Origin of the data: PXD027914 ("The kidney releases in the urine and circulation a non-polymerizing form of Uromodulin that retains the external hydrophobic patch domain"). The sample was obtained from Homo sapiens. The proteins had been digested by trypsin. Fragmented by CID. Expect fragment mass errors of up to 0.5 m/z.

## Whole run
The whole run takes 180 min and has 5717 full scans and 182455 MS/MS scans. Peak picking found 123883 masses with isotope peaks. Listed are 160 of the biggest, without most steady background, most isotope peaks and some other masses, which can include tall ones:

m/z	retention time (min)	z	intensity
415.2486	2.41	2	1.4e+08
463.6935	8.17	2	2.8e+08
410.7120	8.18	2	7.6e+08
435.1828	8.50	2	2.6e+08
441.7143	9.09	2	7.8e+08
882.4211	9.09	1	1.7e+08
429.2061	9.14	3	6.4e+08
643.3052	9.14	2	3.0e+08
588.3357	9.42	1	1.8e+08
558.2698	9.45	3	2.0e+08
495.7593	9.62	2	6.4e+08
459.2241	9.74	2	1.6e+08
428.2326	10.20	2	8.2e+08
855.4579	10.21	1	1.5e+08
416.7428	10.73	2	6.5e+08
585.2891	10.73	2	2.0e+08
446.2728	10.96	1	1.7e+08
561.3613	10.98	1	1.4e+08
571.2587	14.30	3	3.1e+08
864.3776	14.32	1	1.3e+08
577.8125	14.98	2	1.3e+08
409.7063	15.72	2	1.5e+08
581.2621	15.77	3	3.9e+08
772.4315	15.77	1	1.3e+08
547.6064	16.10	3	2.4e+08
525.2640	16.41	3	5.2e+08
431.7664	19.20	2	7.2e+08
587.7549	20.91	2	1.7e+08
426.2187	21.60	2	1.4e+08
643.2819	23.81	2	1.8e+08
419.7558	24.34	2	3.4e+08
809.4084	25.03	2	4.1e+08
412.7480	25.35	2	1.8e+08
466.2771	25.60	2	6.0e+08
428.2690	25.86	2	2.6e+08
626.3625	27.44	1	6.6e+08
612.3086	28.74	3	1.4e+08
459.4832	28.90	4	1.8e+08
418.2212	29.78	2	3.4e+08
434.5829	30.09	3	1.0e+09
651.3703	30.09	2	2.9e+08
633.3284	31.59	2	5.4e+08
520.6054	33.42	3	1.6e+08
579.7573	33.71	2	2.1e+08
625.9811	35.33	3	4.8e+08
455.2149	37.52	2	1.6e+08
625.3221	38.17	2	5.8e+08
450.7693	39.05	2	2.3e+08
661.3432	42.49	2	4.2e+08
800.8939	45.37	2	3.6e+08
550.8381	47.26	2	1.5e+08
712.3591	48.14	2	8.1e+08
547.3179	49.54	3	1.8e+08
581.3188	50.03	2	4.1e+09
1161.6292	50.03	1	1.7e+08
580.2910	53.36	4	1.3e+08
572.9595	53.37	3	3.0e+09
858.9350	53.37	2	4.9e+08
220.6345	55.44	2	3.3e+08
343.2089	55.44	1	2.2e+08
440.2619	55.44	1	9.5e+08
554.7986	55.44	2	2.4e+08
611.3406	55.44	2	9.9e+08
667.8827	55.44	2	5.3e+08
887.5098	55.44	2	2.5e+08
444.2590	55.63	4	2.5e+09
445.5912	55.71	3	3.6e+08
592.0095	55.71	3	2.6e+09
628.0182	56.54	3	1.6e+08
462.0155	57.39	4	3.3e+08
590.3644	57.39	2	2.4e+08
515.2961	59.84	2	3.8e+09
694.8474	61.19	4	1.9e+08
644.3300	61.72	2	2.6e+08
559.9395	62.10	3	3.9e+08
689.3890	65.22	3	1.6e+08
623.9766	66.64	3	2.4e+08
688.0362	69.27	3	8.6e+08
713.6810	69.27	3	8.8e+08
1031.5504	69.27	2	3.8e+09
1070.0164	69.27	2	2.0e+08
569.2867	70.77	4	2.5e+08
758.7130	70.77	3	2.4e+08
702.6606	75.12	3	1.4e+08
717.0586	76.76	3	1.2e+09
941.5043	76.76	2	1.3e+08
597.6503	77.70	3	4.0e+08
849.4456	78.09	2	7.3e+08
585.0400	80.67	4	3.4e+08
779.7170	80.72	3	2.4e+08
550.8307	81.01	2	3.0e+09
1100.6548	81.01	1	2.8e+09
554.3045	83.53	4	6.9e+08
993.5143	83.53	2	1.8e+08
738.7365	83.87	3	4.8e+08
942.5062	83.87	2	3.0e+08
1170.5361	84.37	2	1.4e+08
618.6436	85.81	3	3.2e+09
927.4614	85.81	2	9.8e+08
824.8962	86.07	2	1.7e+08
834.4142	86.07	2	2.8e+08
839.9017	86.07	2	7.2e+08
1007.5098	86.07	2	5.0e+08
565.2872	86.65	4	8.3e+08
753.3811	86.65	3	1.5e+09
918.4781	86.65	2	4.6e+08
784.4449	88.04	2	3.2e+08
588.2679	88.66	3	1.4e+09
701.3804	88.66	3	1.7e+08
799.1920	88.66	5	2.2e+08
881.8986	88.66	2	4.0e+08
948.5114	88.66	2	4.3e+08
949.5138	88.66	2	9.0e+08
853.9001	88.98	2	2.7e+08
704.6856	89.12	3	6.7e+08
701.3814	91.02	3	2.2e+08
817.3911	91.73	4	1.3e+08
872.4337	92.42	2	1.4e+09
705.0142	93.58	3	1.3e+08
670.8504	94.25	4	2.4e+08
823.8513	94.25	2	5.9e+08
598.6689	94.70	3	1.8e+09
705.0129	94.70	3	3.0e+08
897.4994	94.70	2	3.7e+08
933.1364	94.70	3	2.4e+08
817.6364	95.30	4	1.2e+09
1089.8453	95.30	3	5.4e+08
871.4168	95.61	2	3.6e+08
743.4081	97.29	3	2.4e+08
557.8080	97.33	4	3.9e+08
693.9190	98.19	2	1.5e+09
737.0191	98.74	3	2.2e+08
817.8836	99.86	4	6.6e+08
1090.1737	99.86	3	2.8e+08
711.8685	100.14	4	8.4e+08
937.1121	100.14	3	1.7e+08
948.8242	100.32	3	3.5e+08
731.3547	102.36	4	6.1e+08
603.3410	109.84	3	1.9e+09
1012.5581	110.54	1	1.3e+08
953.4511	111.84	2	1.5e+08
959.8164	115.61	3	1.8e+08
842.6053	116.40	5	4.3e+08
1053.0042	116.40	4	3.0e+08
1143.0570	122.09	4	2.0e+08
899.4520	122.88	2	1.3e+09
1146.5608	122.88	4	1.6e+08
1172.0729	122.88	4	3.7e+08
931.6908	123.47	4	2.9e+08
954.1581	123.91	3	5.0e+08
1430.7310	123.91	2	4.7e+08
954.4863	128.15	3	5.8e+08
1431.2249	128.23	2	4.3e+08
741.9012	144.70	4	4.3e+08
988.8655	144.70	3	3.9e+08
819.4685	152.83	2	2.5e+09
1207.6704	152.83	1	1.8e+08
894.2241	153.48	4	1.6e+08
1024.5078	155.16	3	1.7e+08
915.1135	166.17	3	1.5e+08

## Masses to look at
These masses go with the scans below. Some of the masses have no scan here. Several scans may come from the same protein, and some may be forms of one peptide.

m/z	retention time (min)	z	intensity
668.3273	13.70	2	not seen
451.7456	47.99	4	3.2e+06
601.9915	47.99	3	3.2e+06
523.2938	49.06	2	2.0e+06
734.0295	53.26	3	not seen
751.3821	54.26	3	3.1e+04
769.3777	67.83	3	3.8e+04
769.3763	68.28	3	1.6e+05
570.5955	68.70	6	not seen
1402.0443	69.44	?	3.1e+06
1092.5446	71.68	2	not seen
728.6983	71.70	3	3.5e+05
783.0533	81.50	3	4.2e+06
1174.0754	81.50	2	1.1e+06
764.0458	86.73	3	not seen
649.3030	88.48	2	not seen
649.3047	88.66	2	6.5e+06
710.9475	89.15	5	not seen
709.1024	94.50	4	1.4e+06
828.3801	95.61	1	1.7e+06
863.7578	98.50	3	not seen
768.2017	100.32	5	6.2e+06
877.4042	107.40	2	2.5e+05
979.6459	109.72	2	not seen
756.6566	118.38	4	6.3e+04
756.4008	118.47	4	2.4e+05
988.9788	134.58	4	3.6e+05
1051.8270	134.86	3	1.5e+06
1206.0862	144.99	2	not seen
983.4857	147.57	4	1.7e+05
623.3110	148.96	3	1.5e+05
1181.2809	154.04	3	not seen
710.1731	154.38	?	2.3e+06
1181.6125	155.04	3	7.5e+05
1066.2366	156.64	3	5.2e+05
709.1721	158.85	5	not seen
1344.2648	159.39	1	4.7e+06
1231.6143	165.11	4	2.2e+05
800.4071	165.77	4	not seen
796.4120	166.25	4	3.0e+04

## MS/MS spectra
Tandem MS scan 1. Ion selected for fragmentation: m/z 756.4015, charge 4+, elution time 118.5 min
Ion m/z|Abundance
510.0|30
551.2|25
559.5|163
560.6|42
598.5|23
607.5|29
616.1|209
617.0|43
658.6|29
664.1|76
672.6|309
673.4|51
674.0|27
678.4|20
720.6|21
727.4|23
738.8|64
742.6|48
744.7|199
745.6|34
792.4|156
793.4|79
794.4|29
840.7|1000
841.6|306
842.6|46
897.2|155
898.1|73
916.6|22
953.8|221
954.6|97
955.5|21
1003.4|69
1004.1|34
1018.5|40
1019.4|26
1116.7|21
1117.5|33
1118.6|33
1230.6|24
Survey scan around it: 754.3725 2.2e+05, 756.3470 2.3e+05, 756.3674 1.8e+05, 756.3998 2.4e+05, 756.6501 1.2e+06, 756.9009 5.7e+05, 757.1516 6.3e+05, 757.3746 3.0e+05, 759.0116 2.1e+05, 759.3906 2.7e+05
Identified fragments:
- y17²⁺, 840.7
- b13²⁺, 672.6
- y19²⁺, 953.8
- b12²⁺, 616.1
- y22³⁺, 744.7
- b11²⁺, 559.5
- b8, 792.4
- y18²⁺, 897.2
- b8+i, 793.4
- y15²⁺, 742.6
- b11, 1117.5
- b12, 1230.6
- y8, 727.4
- b7, 678.4
Top candidate: HIADLAGNPDLILPVPAFNVIN[+0.9840]GGSHAGNK (confidence 0.80) or HIADLAGNPDLILPVPAFN[+0.9840]VINGGSHAGNK (confidence 0.05) or anything else (confidence 0.15)

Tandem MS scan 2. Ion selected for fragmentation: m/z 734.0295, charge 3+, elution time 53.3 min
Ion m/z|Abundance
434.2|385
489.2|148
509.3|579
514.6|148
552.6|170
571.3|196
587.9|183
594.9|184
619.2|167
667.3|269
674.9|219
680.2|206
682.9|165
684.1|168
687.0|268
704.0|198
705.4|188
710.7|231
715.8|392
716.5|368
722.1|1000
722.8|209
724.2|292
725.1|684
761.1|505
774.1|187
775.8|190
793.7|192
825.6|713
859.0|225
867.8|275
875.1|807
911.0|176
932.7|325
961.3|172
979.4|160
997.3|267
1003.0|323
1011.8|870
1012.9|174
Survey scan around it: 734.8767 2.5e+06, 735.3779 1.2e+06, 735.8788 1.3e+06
Identified fragments:
- b20²⁺, 1011.8
- b17²⁺, 875.1
- b16²⁺, 825.6
- b10²⁺, 509.3
- b15²⁺, 761.1
- b14-H2O²⁺, 716.5
- b18²⁺, 932.7
- y16²⁺, 867.8
- y9, 997.3
- b20³⁺, 674.9
- y6, 680.2
- b7, 705.4
- b19²⁺, 961.3
Top candidate: LAGKPTHVNVSVVM[+15.9949]AEVDGTC[+57.0215] (confidence 0.99)

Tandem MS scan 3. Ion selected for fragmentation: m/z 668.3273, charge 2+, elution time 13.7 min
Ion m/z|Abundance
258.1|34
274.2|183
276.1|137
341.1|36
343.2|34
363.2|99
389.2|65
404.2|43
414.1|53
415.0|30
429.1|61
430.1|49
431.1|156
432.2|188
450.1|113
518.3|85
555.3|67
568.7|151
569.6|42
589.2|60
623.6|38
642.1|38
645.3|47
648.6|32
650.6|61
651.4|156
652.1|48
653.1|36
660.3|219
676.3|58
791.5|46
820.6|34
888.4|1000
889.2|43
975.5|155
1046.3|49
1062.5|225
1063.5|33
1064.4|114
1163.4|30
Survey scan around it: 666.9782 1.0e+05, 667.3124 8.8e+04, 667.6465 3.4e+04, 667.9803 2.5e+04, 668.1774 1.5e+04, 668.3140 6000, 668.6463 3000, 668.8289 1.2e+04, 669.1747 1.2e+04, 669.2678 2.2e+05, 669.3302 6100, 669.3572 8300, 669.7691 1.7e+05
Identified fragments: no ion series assigned
Top candidate: unassigned

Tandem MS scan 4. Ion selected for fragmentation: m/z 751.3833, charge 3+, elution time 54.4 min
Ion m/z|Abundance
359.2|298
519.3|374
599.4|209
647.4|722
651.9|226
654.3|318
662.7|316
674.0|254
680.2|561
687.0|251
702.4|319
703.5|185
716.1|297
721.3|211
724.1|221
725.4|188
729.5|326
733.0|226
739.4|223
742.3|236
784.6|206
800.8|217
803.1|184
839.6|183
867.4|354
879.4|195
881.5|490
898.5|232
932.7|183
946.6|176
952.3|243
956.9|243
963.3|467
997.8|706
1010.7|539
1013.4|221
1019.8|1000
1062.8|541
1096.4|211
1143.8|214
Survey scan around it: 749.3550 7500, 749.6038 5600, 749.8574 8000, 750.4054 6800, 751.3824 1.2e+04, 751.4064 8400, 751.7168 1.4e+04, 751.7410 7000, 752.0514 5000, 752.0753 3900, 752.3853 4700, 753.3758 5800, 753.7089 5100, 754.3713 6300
Identified fragments:
- y6, 647.4
- y18²⁺ or y9, 997.8
- b6, 680.2
- y19²⁺, 1062.8
- y5, 519.3
- b15²⁺, 867.4
- y12²⁺, 687.0
- b17²⁺, 952.3
- y8, 898.5
- y10, 1096.4
- y7, 784.6
Top candidate: KEGYSN[+0.9840]ISYIVVNHQGISSR (confidence 0.90)

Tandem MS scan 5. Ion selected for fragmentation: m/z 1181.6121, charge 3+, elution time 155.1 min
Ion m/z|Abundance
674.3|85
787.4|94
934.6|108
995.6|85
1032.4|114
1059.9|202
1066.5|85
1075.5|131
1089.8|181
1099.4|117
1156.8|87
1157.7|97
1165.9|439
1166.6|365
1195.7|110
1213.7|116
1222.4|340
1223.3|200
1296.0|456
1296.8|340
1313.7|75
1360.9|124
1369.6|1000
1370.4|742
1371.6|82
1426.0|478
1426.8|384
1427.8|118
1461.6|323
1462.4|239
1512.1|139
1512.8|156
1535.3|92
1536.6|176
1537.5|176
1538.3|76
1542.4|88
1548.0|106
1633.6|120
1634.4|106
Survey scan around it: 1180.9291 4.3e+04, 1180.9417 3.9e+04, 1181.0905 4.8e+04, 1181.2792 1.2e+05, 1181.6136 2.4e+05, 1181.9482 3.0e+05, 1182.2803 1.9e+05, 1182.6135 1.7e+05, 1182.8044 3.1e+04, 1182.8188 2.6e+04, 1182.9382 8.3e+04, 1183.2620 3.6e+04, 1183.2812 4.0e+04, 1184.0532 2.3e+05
Identified fragments:
- y23²⁺, 1369.6
- y24²⁺, 1426.0
- y22²⁺, 1296.0
- y20²⁺, 1165.9
- y21²⁺, 1222.4
- y25²⁺, 1461.6
- y18²⁺, 1059.9
- y29³⁺, 1089.8
- y26²⁺, 1512.1
- y23-H2O²⁺, 1360.9
- b10, 1099.4
- y21-H2O²⁺, 1213.7
- y27³⁺, 1032.4
- b11-NH3, 1195.7
- y27²⁺, 1548.0
- b8-H2O or b21³⁺, 787.4
- b27²⁺, 1535.3
- b7-H2O, 674.3
- y17²⁺, 995.6
- y11, 1313.7
Top candidate: YLGN[+0.9840]ATAIFFLPDEGKLQHLEN[+0.9840]ELTHDIITK (confidence 0.85) or anything else (confidence 0.15)

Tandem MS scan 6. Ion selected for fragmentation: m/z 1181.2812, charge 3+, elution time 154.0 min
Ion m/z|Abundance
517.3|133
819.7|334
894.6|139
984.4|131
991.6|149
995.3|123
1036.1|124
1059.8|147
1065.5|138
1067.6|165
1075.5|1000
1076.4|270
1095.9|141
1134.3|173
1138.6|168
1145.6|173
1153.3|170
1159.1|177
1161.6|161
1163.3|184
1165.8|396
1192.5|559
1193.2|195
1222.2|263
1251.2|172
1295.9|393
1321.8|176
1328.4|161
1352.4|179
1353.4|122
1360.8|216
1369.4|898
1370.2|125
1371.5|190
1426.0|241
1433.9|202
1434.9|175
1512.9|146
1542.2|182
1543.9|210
Identified fragments:
- y23²⁺, 1369.4
- y20²⁺, 1165.8
- y22²⁺, 1295.9
- y21²⁺, 1222.2
- y24²⁺ or y12, 1426.0
- y18²⁺, 1059.8
- y17²⁺, 995.3
Top candidate: YLGNATAIFFLPDEGKLQHLENELTHDIITK via the M+1 peak (confidence 0.35) or YLGN[+0.9840]ATAIFFLPDEGKLQHLENELTHDIITK (confidence 0.20) or anything else (confidence 0.45)

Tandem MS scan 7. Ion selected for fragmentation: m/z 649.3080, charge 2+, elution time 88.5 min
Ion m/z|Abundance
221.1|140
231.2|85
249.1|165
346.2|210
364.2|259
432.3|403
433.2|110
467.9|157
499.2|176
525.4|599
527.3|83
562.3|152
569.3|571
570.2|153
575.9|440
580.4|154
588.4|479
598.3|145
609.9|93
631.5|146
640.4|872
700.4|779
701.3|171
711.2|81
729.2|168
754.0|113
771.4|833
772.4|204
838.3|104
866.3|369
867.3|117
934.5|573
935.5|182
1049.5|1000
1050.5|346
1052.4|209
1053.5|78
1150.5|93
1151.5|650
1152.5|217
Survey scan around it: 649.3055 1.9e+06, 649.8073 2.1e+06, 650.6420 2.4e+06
Identified fragments:
- y8, 1049.5
- p-H2O²⁺, 640.4
- y6, 771.4
- y5, 700.4
- b9, 1151.5
- y8²⁺, 525.4
- y7, 934.5
- y4, 569.3
- y9²⁺, 575.9
- y3, 432.3
- b7, 866.3
- y8+i, 1050.5
- b3, 364.2
- b9+i, 1152.5
- b3-H2O, 346.2
- b8, 1052.4
- y6+i, 772.4
- y7+i, 935.5
- a4, 499.2
- y5+i, 701.3
- b6, 729.2
- b2, 249.1
- y7²⁺, 467.9
- y4+i, 570.2
- b5, 598.3
- a2, 221.1
- b7+i, 867.3
- y3+i, 433.2
- a7, 838.3
- y9, 1150.5
- b2-H2O, 231.2
- b4, 527.3
- b6-H2O, 711.2
- b8+i, 1053.5
Top candidate: FTDYAMHWVK (confidence 0.99)

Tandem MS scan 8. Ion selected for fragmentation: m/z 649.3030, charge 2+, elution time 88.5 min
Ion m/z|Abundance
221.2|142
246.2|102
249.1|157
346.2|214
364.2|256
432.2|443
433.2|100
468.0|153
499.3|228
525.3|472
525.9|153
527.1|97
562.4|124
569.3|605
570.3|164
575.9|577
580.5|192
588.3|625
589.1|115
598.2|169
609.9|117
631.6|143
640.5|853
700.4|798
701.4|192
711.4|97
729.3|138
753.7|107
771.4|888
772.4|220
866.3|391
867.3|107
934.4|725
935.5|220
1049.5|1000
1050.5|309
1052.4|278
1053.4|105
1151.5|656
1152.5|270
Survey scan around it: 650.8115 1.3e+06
The same precursor as scan 7 and at about the same time. The peaks in common include that scan's y4, y5, y6, y7, y7²⁺, y8, y8²⁺ and y9²⁺.
Identified fragments:
- y8, 1049.5
- y6, 771.4
- p-H2O²⁺, 640.5
- y5, 700.4
- y7, 934.4
- b9, 1151.5
- y4, 569.3
- y9²⁺, 575.9
- y8²⁺, 525.3
- y3, 432.2
- b7, 866.3
- y8+i, 1050.5
- b8, 1052.4
- b9+i, 1152.5
- b3, 364.2
- a4, 499.3
- y7+i, 935.5
- y6+i, 772.4
- b3-H2O, 346.2
- y5+i, 701.4
- b5, 598.2
- y4+i, 570.3
- b2, 249.1
- y7²⁺, 468.0
- a2, 221.2
- b6, 729.3
- b7+i, 867.3
- b8+i, 1053.4
- y2, 246.2
- y3+i, 433.2
- b6-H2O, 711.4
Top candidate: FTDYAMHWVK (confidence 0.99)

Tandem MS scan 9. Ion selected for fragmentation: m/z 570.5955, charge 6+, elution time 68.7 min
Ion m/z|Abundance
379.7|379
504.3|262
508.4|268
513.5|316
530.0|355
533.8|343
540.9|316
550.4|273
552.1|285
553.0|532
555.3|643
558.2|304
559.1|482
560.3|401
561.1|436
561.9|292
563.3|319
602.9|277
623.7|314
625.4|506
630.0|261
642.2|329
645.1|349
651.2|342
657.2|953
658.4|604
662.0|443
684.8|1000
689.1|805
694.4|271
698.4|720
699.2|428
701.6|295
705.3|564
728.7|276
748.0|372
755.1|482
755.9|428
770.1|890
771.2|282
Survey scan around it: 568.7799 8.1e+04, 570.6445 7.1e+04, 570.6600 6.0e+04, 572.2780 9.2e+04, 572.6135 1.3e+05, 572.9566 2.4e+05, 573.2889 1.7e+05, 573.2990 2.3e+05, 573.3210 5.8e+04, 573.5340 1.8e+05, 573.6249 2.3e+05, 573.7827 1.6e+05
Identified fragments: no ion series assigned
Top candidate: no reliable match

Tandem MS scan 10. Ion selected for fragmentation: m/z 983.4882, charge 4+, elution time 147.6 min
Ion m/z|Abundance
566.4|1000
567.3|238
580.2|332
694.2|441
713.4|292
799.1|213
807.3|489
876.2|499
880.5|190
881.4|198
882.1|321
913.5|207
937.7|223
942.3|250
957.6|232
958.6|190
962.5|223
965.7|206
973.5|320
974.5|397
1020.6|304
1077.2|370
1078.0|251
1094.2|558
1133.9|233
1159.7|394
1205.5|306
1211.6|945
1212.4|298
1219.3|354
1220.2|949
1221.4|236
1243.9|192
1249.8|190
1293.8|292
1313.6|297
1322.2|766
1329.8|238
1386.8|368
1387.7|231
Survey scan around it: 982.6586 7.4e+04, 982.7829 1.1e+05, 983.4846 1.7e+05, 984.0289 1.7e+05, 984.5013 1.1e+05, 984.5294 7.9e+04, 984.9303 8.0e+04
Identified fragments:
- y32³⁺, 1211.6
- y18²⁺, 1077.2
- y17²⁺, 1020.6
- y19²⁺, 1133.9
- y25³⁺, 957.6
- b9-H2O or b17-H2O²⁺, 880.5
Top candidate: NAIGGKFPLYNLGFGNNLNYNFLENMALENHGFAR via the M+1 peak (confidence 0.20) or NAIGGKFPLYNLGFGN[+0.9840]NLNYNFLENMALENHGFAR (confidence 0.15) or C[+57.0215]PEPKSC[+57.0215]DTPPPC[+57.0215]PRC[+57.0215]PAPELLGGPSVFLFPPKPK via the M+1 peak (confidence 0.15) or NAIGGKFPLYNLGFGNN[+0.9840]LNYNFLENMALENHGFAR (confidence 0.05) or anything else (confidence 0.45)

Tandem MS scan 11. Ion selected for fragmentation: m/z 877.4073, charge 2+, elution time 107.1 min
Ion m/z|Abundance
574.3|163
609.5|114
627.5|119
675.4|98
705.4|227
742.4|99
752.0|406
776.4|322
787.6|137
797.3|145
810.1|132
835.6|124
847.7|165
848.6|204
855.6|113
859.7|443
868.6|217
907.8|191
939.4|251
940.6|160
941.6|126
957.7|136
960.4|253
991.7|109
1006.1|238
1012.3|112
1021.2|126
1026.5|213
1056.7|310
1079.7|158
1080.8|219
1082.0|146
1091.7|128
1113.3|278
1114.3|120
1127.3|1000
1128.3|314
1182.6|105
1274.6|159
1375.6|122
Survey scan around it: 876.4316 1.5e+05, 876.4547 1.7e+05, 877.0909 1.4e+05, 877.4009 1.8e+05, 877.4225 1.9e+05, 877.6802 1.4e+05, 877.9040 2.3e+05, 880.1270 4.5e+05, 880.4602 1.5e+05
Identified fragments:
- y6, 776.4
- b9-H2O, 960.4
- y7, 939.4
- y5, 705.4
- p-H2O²⁺, 868.6
- y8, 1026.5
- y4, 574.3
- y10, 1274.6
- b8-H2O, 797.3
- y11, 1375.6
Top candidate: ASGYTFTSYAMNWVR (confidence 0.99)

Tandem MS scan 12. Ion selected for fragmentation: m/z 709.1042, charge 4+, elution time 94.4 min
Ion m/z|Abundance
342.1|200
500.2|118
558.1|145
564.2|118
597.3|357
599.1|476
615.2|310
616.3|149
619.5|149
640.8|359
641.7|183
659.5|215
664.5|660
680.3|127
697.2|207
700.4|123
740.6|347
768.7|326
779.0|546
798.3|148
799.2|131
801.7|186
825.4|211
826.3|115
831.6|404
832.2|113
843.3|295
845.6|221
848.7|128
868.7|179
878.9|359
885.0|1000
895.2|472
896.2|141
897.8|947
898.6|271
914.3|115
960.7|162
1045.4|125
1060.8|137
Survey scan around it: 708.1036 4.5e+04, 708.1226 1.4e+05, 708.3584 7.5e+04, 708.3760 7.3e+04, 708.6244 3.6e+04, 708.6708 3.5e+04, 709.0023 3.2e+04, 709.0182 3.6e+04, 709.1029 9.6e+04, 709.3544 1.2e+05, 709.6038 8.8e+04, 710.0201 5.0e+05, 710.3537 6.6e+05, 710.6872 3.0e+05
Identified fragments:
- b25³⁺, 885.0
- b19³⁺, 664.5
- b22³⁺, 779.0
- b5, 599.1
- b17²⁺, 895.2
- b24³⁺, 831.6
- b18³⁺, 640.8
- b21³⁺, 740.6
- y5, 615.2
- y7, 843.3
- b16²⁺, 845.6
- y7-H2O, 825.4
- y2, 342.1
- b18²⁺, 960.7
- y5+i, 616.3
- b20²⁺, 1060.8
- y9, 1045.4
- y4, 500.2
- b16³⁺, 564.2
- y8, 914.3
- y7-H2O+i, 826.3
Top candidate: TIDRLAGKPTHVN[+0.9840]VSVVMAEVDGTC[+57.0215]Y (confidence 0.70) or anything else (confidence 0.30)

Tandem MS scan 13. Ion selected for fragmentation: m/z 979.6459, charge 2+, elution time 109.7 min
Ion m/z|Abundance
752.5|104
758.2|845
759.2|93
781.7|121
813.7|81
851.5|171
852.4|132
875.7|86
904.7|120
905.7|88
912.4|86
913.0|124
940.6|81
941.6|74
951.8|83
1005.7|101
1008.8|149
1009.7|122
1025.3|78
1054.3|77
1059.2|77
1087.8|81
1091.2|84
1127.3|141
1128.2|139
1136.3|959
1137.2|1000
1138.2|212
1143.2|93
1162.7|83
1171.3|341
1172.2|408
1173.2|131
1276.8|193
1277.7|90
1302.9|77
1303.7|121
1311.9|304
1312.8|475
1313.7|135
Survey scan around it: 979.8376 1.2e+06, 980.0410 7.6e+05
Identified fragments: no ion series assigned
Top candidate: unassigned

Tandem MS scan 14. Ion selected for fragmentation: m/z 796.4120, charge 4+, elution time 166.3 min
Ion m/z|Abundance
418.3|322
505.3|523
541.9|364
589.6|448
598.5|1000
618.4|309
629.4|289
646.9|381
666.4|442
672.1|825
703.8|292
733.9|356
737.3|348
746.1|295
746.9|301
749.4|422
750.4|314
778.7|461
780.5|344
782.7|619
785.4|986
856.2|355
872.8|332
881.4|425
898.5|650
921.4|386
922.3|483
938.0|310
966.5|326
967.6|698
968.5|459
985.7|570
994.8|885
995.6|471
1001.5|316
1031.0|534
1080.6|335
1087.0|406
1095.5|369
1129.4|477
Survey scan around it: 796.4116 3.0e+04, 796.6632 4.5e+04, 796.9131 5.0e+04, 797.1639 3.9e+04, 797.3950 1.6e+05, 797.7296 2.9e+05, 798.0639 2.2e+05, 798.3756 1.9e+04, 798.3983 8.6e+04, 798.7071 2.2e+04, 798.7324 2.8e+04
Identified fragments:
- b11²⁺, 598.5
- y19²⁺, 994.8
- b12²⁺, 672.1
- y9, 967.6
- y5, 505.3
- y7, 749.4
- y18²⁺, 921.4
- b10²⁺, 541.9
- b7, 780.5
- y4, 418.3
- y6, 618.4
Top candidate: QLAHQSN[+0.9840]STNIFFSPVSIATAFAMLSLGTK (confidence 0.30) or QLAHQSNSTN[+0.9840]IFFSPVSIATAFAMLSLGTK (confidence 0.20) or Q[+0.9840]LAHQSNSTNIFFSPVSIATAFAMLSLGTK (confidence 0.15) or QLAHQ[+0.9840]SNSTNIFFSPVSIATAFAMLSLGTK (confidence 0.15) or anything else (confidence 0.20)

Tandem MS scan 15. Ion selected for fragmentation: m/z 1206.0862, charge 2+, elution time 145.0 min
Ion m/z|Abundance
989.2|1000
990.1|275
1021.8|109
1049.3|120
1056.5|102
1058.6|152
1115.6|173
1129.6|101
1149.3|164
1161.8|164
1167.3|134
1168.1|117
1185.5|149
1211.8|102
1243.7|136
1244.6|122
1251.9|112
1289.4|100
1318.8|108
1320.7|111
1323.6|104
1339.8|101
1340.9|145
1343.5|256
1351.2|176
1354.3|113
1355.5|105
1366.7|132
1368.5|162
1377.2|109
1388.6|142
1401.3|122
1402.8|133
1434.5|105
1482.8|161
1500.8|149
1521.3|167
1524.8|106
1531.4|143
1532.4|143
Identified fragments: no ion series assigned
Top candidate: no peptide assigned

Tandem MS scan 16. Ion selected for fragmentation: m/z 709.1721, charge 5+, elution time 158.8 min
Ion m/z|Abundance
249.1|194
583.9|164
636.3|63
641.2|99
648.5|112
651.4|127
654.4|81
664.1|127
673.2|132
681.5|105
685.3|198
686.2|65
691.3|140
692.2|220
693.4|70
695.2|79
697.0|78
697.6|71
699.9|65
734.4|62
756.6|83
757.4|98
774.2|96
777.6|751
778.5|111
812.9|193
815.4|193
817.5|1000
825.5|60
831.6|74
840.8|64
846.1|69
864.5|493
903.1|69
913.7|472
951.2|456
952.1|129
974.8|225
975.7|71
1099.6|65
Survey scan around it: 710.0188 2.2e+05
Identified fragments:
- y20³⁺, 777.6
- y22³⁺, 864.5
- y24³⁺ or b9, 951.2
- y25³⁺, 974.8
- a2, 249.1
- y21³⁺, 815.4
- b7, 691.3
- b7-H2O, 673.2
- y17³⁺, 664.1
- y14²⁺, 846.1
Top candidate: YLGNATAIFFLPDEGKLQHLENELTHDIITK via the M+1 peak (confidence 0.20) or YLGNATAIFFLPDEGKLQHLEN[+0.9840]ELTHDIITK (confidence 0.15) or YLGNATAIFFLPDEGKLQ[+0.9840]HLENELTHDIITK (confidence 0.10) or YLGN[+0.9840]ATAIFFLPDEGKLQHLENELTHDIITK (confidence 0.05) or anything else (confidence 0.50)

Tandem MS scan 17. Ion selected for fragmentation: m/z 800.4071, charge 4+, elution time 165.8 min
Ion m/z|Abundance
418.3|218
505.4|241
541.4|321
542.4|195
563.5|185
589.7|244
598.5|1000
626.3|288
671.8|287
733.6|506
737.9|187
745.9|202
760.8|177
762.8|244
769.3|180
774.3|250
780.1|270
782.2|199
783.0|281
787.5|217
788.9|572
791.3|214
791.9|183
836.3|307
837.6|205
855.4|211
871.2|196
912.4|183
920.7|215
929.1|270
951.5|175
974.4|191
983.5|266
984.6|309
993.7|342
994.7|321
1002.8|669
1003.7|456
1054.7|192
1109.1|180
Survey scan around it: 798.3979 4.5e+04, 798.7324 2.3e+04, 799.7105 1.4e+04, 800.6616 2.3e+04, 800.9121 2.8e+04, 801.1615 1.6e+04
Identified fragments:
- b11²⁺, 598.5
- y19²⁺, 1002.8
- b14²⁺, 788.9
- y8, 836.3
- b12²⁺, 671.8
- y18²⁺, 929.1
- y9, 983.5
- y5, 505.4
- y4, 418.3
- y17²⁺, 855.4
- b15²⁺, 837.6
- y10, 1054.7
Top candidate: QLAHQSN[+0.9840]STNIFFSPVSIATAFAM[+15.9949]LSLGTK (confidence 0.35) or QLAHQ[+0.9840]SNSTNIFFSPVSIATAFAM[+15.9949]LSLGTK (confidence 0.20) or QLAHQSNSTN[+0.9840]IFFSPVSIATAFAM[+15.9949]LSLGTK (confidence 0.20) or Q[+0.9840]LAHQSNSTNIFFSPVSIATAFAM[+15.9949]LSLGTK (confidence 0.15) or anything else (confidence 0.10)

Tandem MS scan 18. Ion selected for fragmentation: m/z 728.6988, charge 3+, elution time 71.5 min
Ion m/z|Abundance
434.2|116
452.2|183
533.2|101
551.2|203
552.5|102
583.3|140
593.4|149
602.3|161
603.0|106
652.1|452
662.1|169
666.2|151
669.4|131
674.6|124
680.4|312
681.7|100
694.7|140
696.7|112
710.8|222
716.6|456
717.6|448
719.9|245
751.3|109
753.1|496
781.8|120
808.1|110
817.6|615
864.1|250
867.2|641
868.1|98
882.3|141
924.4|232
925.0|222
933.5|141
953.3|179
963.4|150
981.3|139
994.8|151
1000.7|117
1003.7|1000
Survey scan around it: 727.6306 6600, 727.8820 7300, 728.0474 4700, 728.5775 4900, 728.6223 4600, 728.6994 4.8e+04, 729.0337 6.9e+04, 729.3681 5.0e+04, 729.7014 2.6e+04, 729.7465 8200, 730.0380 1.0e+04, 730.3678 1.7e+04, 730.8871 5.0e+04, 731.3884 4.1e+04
Compared with scan 2, this peptide measures about 15.99 Da lighter. The peaks in common include that scan's y6. Shifted by that mass, divided by the ion's charge: scan 2's b15²⁺ to 753.1, b16²⁺ to 817.6, b17²⁺ to 867.2, b18²⁺ to 924.4, b19²⁺ to 953.3.
Identified fragments:
- b20²⁺, 1003.7
- b17²⁺, 867.2
- b16²⁺, 817.6
- b15²⁺, 753.1
- b13²⁺, 652.1
- y6, 680.4
- b18²⁺, 924.4
- y5, 551.2
- y4, 452.2
- b19²⁺, 953.3
- b12²⁺, 602.3
- y8, 882.3
- y9, 981.3
- y19²⁺, 1000.7
- y4-H2O, 434.2
- y7, 751.3
- y5-H2O, 533.2
Top candidate: LAGKPTHVNVSVVMAEVDGTC[+57.0215] (confidence 0.99)

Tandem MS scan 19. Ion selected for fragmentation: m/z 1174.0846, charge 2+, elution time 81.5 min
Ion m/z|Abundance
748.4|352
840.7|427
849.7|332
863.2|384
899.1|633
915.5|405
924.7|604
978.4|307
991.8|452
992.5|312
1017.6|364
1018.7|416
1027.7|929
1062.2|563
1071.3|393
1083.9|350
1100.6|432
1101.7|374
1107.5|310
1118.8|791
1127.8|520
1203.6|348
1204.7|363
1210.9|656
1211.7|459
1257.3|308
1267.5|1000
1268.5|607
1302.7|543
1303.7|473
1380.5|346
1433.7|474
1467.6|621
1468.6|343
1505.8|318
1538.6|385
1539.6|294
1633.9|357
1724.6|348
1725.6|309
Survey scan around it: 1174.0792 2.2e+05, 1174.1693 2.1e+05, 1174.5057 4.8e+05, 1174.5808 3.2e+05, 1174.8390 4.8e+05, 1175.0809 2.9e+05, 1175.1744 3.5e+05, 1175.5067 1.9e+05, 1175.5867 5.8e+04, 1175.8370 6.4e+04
Identified fragments:
- b13, 1302.7
- b14, 1433.7
- b13+i, 1303.7
- b10, 1017.6
- b16, 1633.9
- b12, 1203.6
Top candidate: LAGKPTHVNVSVVMAEVDGTC[+57.0215]Y (confidence 0.90)

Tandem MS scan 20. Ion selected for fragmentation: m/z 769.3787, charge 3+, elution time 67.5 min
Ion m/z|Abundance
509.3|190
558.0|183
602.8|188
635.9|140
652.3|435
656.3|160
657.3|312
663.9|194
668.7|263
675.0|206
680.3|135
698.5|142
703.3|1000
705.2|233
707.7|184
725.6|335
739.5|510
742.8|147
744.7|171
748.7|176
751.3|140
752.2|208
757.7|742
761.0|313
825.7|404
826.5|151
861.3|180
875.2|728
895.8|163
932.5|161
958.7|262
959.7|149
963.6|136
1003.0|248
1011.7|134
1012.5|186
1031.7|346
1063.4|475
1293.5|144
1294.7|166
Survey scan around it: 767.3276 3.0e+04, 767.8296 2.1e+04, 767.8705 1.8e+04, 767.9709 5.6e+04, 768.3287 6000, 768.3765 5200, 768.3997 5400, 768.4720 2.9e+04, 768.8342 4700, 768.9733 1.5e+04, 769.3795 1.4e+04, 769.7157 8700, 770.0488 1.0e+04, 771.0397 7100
Compared with scan 2, the neutral mass is about 106.05 Da heavier. Shared peaks include scan 2's b7, b10²⁺, b15²⁺, b16²⁺, b17²⁺, b18²⁺ and b20²⁺.
Identified fragments:
- b17²⁺, 875.2
- b21²⁺, 1063.4
- b13²⁺, 652.3
- b16²⁺, 825.7
- b14²⁺, 725.6
- b15²⁺, 761.0
- y6, 657.3
- b7, 705.2
- b10²⁺, 509.3
- b12²⁺, 602.8
- y5, 558.0
- b18²⁺, 932.5
- b20²⁺, 1011.7
Top candidate: LAGKPTHVNVSVVM[+15.9949]AEVDGTCY (confidence 0.99)

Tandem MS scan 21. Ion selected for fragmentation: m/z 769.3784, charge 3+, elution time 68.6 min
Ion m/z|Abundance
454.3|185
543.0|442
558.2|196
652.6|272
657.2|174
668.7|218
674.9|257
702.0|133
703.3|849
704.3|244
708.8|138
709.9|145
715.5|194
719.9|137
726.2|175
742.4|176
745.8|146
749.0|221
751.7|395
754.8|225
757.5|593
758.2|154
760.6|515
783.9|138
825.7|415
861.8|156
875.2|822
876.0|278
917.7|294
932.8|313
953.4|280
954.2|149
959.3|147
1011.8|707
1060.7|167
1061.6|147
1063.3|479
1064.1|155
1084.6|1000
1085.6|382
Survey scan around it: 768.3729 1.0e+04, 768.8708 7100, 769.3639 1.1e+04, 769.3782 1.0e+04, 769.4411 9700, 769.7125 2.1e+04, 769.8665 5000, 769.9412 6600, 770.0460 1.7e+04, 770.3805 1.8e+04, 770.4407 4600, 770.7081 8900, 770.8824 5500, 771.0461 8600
The same precursor as scan 20. Shared peaks include scan 20's b16²⁺, b17²⁺, b18²⁺, b20²⁺, b21²⁺, y5 and y6.
Identified fragments:
- b17²⁺, 875.2
- b20²⁺, 1011.8
- b21²⁺, 1063.3
- b16²⁺, 825.7
- b18²⁺, 932.8
- b20³⁺, 674.9
- y5, 558.2
- y6, 657.2
Top candidate: LAGKPTHVNVSVVM[+15.9949]AEVDGTCY (confidence 0.90)

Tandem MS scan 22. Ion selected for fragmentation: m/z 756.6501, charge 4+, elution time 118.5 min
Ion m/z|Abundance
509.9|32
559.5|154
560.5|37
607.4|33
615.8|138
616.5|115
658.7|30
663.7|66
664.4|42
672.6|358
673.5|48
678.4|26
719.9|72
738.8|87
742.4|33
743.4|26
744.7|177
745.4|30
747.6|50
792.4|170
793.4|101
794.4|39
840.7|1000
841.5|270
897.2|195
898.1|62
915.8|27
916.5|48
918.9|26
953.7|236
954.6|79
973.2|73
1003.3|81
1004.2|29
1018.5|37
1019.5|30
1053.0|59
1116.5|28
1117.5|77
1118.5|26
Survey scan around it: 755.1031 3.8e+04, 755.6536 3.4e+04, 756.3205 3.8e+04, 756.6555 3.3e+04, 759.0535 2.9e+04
Identified fragments:
- y17²⁺, 840.7
- b13²⁺, 672.6
- y19²⁺, 953.7
- y18²⁺, 897.2
- y22³⁺, 744.7
- b8, 792.4
- b11²⁺, 559.5
- b12²⁺, 615.8
- b8+i, 793.4
- y22-H2O³⁺ or y22-NH3³⁺, 738.8
- b11, 1117.5
- y15²⁺, 742.4
- b11+i, 1118.5
- b7, 678.4
Top candidate: HIADLAGNPDLILPVPAFN[+0.9840]VINGGSHAGNK via the M+1 peak (confidence 0.50) or HIADLAGNPDLILPVPAFNVIN[+0.9840]GGSHAGNK via the M+1 peak (confidence 0.30) or anything else (confidence 0.20)

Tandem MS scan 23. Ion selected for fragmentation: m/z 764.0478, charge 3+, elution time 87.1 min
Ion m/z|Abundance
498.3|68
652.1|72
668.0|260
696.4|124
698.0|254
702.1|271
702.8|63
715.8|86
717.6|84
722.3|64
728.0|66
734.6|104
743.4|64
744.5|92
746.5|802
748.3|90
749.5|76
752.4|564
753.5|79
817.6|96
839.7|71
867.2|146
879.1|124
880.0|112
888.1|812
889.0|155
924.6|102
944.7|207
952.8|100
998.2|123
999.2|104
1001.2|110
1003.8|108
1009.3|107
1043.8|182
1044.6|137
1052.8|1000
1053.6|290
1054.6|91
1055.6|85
Against scan 21, the neutral mass is about 15.99 Da lighter. Shifted by that mass, divided by the ion's charge: that scan's b16²⁺ to 817.6, b17²⁺ to 867.2, b18²⁺ to 924.6, b20²⁺ to 1003.8.
Identified fragments:
- b17²⁺, 867.2
- b20²⁺, 1003.8
- b18²⁺, 924.6
- b16²⁺, 817.6
- b14²⁺, 717.6
- b13²⁺, 652.1
- y20³⁺, 702.8
Top candidate: LAGKPTHVNVSVVMAEVDGTCY (confidence 0.80) or anything else (confidence 0.20)

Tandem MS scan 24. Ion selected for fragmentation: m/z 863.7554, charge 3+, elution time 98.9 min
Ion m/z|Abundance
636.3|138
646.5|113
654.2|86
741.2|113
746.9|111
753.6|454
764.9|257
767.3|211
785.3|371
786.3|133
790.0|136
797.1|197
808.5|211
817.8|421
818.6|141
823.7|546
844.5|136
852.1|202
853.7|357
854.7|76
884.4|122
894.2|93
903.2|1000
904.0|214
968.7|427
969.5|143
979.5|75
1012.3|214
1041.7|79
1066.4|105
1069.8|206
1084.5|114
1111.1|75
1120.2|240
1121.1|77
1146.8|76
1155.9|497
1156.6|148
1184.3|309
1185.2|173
Identified fragments: no ion series assigned
Top candidate: no reliable match

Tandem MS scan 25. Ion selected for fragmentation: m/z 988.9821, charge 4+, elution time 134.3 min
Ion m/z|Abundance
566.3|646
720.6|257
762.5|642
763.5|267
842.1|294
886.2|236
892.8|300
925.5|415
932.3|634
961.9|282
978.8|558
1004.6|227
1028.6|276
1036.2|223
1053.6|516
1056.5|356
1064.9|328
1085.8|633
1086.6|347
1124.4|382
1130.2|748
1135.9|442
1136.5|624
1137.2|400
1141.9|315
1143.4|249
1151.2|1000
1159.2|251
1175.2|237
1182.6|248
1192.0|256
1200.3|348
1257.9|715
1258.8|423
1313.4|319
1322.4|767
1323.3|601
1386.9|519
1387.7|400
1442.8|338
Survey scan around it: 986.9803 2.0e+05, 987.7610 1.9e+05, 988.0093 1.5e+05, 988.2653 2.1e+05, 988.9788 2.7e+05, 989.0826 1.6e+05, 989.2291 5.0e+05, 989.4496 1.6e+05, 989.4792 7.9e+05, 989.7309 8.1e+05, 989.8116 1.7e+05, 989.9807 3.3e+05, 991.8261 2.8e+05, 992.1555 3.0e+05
Identified fragments:
- y22²⁺, 1322.4
- y28³⁺ or b29³⁺, 1130.2
- y21²⁺, 1257.9
- y4 or b5, 566.3
- b7, 762.5
- y19²⁺, 1136.5
- y23²⁺, 1386.9
- b9, 1053.6
- b8, 925.5
- y8, 1056.5
- b22²⁺, 1313.4
- y17²⁺, 1028.6
- b7+i, 763.5
- b12²⁺, 720.6
- y15²⁺, 886.2
Top candidate: VSEHIPVYQQEENQTDVWTLLN[+0.9840]GSKDDFLIYDR (confidence 0.55) or VSEHIPVYQQEEN[+0.9840]QTDVWTLLNGSKDDFLIYDR (confidence 0.15) or VSEHIPVYQQEENQ[+0.9840]TDVWTLLNGSKDDFLIYDR (confidence 0.10) or VSEHIPVYQQ[+0.9840]EENQTDVWTLLNGSKDDFLIYDR (confidence 0.10) or anything else (confidence 0.10)

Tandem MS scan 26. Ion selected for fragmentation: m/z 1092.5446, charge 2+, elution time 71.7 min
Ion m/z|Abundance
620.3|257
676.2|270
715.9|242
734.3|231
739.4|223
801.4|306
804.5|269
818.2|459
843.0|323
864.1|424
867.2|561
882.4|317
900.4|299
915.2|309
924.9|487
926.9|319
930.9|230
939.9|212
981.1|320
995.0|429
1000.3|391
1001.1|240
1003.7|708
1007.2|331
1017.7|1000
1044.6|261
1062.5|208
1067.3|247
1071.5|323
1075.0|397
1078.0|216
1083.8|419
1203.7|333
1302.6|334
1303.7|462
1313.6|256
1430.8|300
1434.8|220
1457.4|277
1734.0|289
The same neutral mass as scan 18, at another charge and at about the same time. Shared peaks include that scan's b17²⁺, b20²⁺ and y8.
Identified fragments:
- b10, 1017.7
- b20²⁺, 1003.7
- b17²⁺, 867.2
- p-H2O²⁺, 1083.8
- b13, 1302.6
- b12, 1203.7
- y8, 882.4
- b9-H2O, 900.4
- b8, 804.5
- y7-NH3, 734.3
- y10-H2O, 1062.5
Top candidate: LAGKPTHVNVSVVMAEVDGTC[+57.0215] (confidence 0.90)

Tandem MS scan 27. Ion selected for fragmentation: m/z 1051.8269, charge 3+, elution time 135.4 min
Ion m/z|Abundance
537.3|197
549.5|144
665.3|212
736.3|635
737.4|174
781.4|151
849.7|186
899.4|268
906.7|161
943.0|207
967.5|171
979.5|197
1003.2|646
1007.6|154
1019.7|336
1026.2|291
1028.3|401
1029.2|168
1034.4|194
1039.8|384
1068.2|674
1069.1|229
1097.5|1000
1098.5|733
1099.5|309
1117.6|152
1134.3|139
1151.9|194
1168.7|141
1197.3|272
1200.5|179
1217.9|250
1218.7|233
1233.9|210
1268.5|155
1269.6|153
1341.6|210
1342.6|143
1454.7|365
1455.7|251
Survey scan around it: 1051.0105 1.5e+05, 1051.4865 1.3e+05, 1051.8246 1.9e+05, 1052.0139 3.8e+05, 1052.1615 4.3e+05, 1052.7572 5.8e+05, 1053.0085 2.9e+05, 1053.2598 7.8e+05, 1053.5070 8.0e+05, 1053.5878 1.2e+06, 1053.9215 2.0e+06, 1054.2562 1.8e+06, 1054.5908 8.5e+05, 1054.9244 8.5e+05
Identified fragments:
- y10, 1097.5
- b20-H2O²⁺, 1068.2
- y7, 736.3
- y19²⁺, 1028.3
- b13, 1454.7
- y8, 899.4
- b13+i, 1455.7
- y6, 665.3
- b12, 1341.6
- b17²⁺, 943.0
- y5, 537.3
- y16²⁺, 849.7
- y7+i, 737.4
- b9, 967.5
- y17²⁺, 906.7
- y12, 1268.5
- y12+i, 1269.6
- b8, 781.4
- y10²⁺, 549.5
- b12+i, 1342.6
Top candidate: QAPGQGLEWMGWINTNTGNPTYAQGFTGR via the M+1 peak (confidence 0.60) or QAPGQGLEWMGWINTNTGN[+0.9840]PTYAQGFTGR (confidence 0.15) or QAPGQGLEWMGWINTN[+0.9840]TGNPTYAQGFTGR (confidence 0.05) or anything else (confidence 0.20)

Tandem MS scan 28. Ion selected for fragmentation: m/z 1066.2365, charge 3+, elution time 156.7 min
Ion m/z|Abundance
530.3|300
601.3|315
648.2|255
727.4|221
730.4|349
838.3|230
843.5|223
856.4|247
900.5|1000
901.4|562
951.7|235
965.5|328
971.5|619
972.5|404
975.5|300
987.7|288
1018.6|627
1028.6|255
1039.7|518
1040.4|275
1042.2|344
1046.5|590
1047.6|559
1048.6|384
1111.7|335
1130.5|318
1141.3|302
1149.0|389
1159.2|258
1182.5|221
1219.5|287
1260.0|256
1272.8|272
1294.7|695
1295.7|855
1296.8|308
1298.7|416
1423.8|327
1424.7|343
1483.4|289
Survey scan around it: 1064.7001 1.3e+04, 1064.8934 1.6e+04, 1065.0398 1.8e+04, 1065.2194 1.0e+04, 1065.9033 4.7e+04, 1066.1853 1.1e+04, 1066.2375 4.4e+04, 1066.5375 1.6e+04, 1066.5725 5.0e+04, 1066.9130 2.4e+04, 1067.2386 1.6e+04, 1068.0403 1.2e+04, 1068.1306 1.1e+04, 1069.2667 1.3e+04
Identified fragments:
- y9, 900.5
- y13, 1294.7
- y10, 971.5
- b10, 1046.5
- y9+i, 901.4
- b26²⁺ or b13-NH3, 1298.7
- y10+i, 972.5
- b23²⁺, 1149.0
- y7, 730.4
- y14+i, 1424.7
- y14, 1423.8
- y6, 601.3
- y5, 530.3
- b9, 975.5
- b10-H2O, 1028.6
- b19²⁺, 951.7
- y8, 843.5
Top candidate: EGKEYGVVLAPDGSTVAVEPLLAGLEAGLQGR via the M+1 peak (confidence 0.50) or anything else (confidence 0.50)

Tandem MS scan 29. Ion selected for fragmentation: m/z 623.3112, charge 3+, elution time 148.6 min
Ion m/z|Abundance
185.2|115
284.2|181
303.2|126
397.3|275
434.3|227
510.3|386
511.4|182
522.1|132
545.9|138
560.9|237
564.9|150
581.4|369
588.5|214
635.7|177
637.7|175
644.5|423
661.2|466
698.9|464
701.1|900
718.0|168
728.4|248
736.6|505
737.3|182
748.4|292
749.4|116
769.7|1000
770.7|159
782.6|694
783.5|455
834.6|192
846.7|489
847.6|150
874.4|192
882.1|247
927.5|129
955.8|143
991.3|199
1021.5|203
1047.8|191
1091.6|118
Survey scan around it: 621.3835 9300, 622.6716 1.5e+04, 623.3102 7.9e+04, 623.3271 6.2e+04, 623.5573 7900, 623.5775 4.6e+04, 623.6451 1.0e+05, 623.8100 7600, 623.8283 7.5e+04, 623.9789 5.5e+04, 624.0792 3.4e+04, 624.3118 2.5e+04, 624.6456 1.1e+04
Identified fragments:
- b12²⁺, 698.9
- y6 or b13²⁺, 748.4
- b10²⁺, 560.9
- y9 or b9, 1021.5
- y10-H2O²⁺, 545.9
- y10-NH3, 1091.6
Top candidate: QM[+15.9949]C[+57.0215]RPASSSVLYVPTR (confidence 0.90)

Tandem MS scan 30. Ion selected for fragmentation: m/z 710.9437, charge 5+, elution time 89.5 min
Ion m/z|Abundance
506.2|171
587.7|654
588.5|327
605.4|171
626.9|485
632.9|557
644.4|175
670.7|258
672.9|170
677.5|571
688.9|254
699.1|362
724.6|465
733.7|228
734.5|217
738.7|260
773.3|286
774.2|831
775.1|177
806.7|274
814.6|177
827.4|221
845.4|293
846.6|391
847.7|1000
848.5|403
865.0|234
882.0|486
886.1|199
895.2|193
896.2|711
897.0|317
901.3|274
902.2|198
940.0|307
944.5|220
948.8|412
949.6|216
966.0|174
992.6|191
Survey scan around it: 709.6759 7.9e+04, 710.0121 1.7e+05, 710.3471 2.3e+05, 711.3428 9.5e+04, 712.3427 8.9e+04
Identified fragments:
- b12²⁺, 774.2
- b14²⁺, 896.2
- y15³⁺, 587.7
- b23³⁺, 940.0
- b6, 845.4
- y13²⁺, 738.7
- y12²⁺, 688.9
- b6-H2O, 827.4
- b7, 944.5
- y5, 605.4
- y4, 506.2
Top candidate: WERPFEVKDTEEEDFHVDQVTTVKVPMMK via the M+1 peak (confidence 0.60) or WERPFEVKDTEEEDFHVDQ[+0.9840]VTTVKVPMMK (confidence 0.15) or anything else (confidence 0.25)

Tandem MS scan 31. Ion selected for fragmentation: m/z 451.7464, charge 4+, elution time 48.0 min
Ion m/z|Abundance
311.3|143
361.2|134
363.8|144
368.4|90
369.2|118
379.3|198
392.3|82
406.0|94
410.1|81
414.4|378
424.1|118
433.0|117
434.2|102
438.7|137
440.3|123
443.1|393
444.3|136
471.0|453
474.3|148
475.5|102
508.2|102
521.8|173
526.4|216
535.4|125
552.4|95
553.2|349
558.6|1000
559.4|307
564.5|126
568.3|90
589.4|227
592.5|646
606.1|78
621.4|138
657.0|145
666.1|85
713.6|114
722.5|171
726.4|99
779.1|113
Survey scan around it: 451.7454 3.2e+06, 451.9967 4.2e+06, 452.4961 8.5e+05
Identified fragments:
- y10²⁺, 592.5
- y8²⁺, 471.0
- y7²⁺, 414.4
- y5, 589.4
- b3, 379.3
- b12²⁺, 722.5
- y4, 474.3
- y11²⁺ or b11-H2O²⁺, 657.0
- b5²⁺, 311.3
- b5, 621.4
- y3 or b3-H2O, 361.2
- y9²⁺, 535.4
- b7²⁺, 433.0
- y12²⁺ or b12-H2O²⁺, 713.6
- b13²⁺, 779.1
- y6, 726.4
- b6²⁺, 368.4
- b11²⁺, 666.1
Top candidate: LQHLENELTHDIITK (confidence 0.99)

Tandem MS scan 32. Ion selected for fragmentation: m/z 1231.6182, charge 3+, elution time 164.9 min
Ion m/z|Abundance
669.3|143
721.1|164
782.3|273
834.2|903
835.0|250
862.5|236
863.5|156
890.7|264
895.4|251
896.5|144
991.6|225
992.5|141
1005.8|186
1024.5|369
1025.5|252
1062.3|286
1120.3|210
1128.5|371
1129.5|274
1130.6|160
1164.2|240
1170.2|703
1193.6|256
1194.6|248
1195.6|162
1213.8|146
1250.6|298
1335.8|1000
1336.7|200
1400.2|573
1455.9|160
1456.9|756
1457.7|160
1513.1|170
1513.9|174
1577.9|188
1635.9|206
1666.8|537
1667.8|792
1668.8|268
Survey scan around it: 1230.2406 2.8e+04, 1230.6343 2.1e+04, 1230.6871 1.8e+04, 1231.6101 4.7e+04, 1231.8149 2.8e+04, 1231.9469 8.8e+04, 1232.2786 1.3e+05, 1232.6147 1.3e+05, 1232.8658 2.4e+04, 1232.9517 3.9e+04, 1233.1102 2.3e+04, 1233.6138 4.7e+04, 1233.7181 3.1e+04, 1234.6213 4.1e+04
Identified fragments:
- y14²⁺, 834.2
- y14, 1666.8
- y9, 1128.5
- b9, 1024.5
- y18²⁺ or b19²⁺, 1062.3
- y9+i, 1129.5
- b7, 782.3
- y15²⁺, 890.7
- b9+i, 1025.5
- b8, 895.4
- y7, 862.5
- y8, 991.6
- y17²⁺, 1005.8
- y12²⁺, 721.1
- y25²⁺, 1455.9
- y7+i, 863.5
- b8+i, 896.5
- b6, 669.3
- y8+i, 992.5
Top candidate: ADTHDEILEGLNFNLTEIPEAQIHEGFQELLR via the M+1 peak (confidence 0.60) or ADTHDEILEGLNFN[+0.9840]LTEIPEAQIHEGFQELLR (confidence 0.10) or ADTHDEILEGLN[+0.9840]FNLTEIPEAQIHEGFQELLR (confidence 0.05) or anything else (confidence 0.25)

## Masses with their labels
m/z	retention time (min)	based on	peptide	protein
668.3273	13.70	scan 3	unknown	-
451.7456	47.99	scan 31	LQHLENELTHDIITK	SERPINA1
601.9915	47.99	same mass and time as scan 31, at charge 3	LQHLENELTHDIITK	SERPINA1
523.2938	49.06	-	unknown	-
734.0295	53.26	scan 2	LAGKPTHVNVSVVM[+15.9949]AEVDGTC[+57.0215]	IGHA1
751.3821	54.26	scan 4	KEGYSN[+0.9840]ISYIVVNHQGISSR	SELENOP
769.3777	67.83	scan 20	LAGKPTHVNVSVVM[+15.9949]AEVDGTCY	IGHA1
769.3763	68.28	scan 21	LAGKPTHVNVSVVM[+15.9949]AEVDGTCY	IGHA1
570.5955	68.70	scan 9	unknown	-
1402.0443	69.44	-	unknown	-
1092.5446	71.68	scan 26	LAGKPTHVNVSVVMAEVDGTC[+57.0215]	IGHA1
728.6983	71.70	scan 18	LAGKPTHVNVSVVMAEVDGTC[+57.0215]	IGHA1
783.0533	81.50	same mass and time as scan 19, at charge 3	LAGKPTHVNVSVVMAEVDGTC[+57.0215]Y	IGHA1
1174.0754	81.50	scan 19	LAGKPTHVNVSVVMAEVDGTC[+57.0215]Y	IGHA1
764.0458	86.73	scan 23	LAGKPTHVNVSVVMAEVDGTCY (uncertain)	IGHA1, if the peptide is right
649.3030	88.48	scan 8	FTDYAMHWVK	-
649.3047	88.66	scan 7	FTDYAMHWVK	-
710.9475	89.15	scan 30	WERPFEVKDTEEEDFHVDQVTTVKVPMMK via the M+1 peak (uncertain)	SERPINA1, if the peptide is right
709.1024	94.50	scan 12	TIDRLAGKPTHVN[+0.9840]VSVVMAEVDGTC[+57.0215]Y (uncertain)	IGHA1, if the peptide is right
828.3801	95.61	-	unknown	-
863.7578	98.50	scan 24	unknown	-
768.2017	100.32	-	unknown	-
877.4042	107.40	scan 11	ASGYTFTSYAMNWVR	IGHV7-4-1
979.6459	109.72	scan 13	unknown	-
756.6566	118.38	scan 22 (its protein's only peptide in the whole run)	HIADLAGNPDLILPVPAFN[+0.9840]VINGGSHAGNK via the M+1 peak (uncertain)	ENO3 (rests on one peptide)
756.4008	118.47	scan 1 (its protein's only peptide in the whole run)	HIADLAGNPDLILPVPAFNVIN[+0.9840]GGSHAGNK (site uncertain)	ENO3 (rests on one peptide)
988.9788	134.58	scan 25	VSEHIPVYQQEENQTDVWTLLN[+0.9840]GSKDDFLIYDR (site uncertain)	SELENOP
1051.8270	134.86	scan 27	QAPGQGLEWMGWINTNTGNPTYAQGFTGR via the M+1 peak (uncertain)	IGHV7-4-1, if the peptide is right
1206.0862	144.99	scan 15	unknown	-
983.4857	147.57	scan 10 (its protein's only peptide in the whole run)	NAIGGKFPLYNLGFGNNLNYNFLENMALENHGFAR via the M+1 peak (only a guess)	ITIH3, if the peptide is right (rests on one peptide)
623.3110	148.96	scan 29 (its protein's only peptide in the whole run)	QM[+15.9949]C[+57.0215]RPASSSVLYVPTR	NFIA (rests on one peptide)
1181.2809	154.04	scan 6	YLGNATAIFFLPDEGKLQHLENELTHDIITK via the M+1 peak (only a guess)	SERPINA1, if the peptide is right
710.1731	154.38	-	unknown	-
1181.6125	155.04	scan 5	YLGN[+0.9840]ATAIFFLPDEGKLQHLEN[+0.9840]ELTHDIITK	SERPINA1
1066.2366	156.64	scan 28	EGKEYGVVLAPDGSTVAVEPLLAGLEAGLQGR via the M+1 peak (only a guess)	PGLYRP2, if the peptide is right
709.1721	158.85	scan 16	YLGNATAIFFLPDEGKLQHLENELTHDIITK via the M+1 peak (only a guess)	SERPINA1, if the peptide is right
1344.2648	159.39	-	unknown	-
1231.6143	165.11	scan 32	ADTHDEILEGLNFNLTEIPEAQIHEGFQELLR via the M+1 peak (uncertain)	SERPINA1, if the peptide is right
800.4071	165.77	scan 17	QLAHQSN[+0.9840]STNIFFSPVSIATAFAM[+15.9949]LSLGTK (site uncertain)	SERPINA1
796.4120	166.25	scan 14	QLAHQSN[+0.9840]STNIFFSPVSIATAFAMLSLGTK (only a guess)	SERPINA1, if the peptide is right

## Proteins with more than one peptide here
- Scans 2, 18, 19, 20, 21 and 26: 2 peptides of Isoform 1 of Immunoglobulin heavy constant alpha 1 (IGHA1, P01876-1). These scans cover residues 332-353 of its 353 residues. Scans 12 and 23 may belong here too.
- Scans 4 and 25: 2 peptides of Selenoprotein P (SELENOP, P49908). These scans cover residues 78-97 and 107-139 of its 381 residues.
- Scans 5, 17 and 31: 3 peptides of Alpha-1-antitrypsin (SERPINA1, P01009). These scans cover residues 64-93 and 268-298 of its 418 residues. Scans 6, 14, 16, 30 and 32 may belong here too.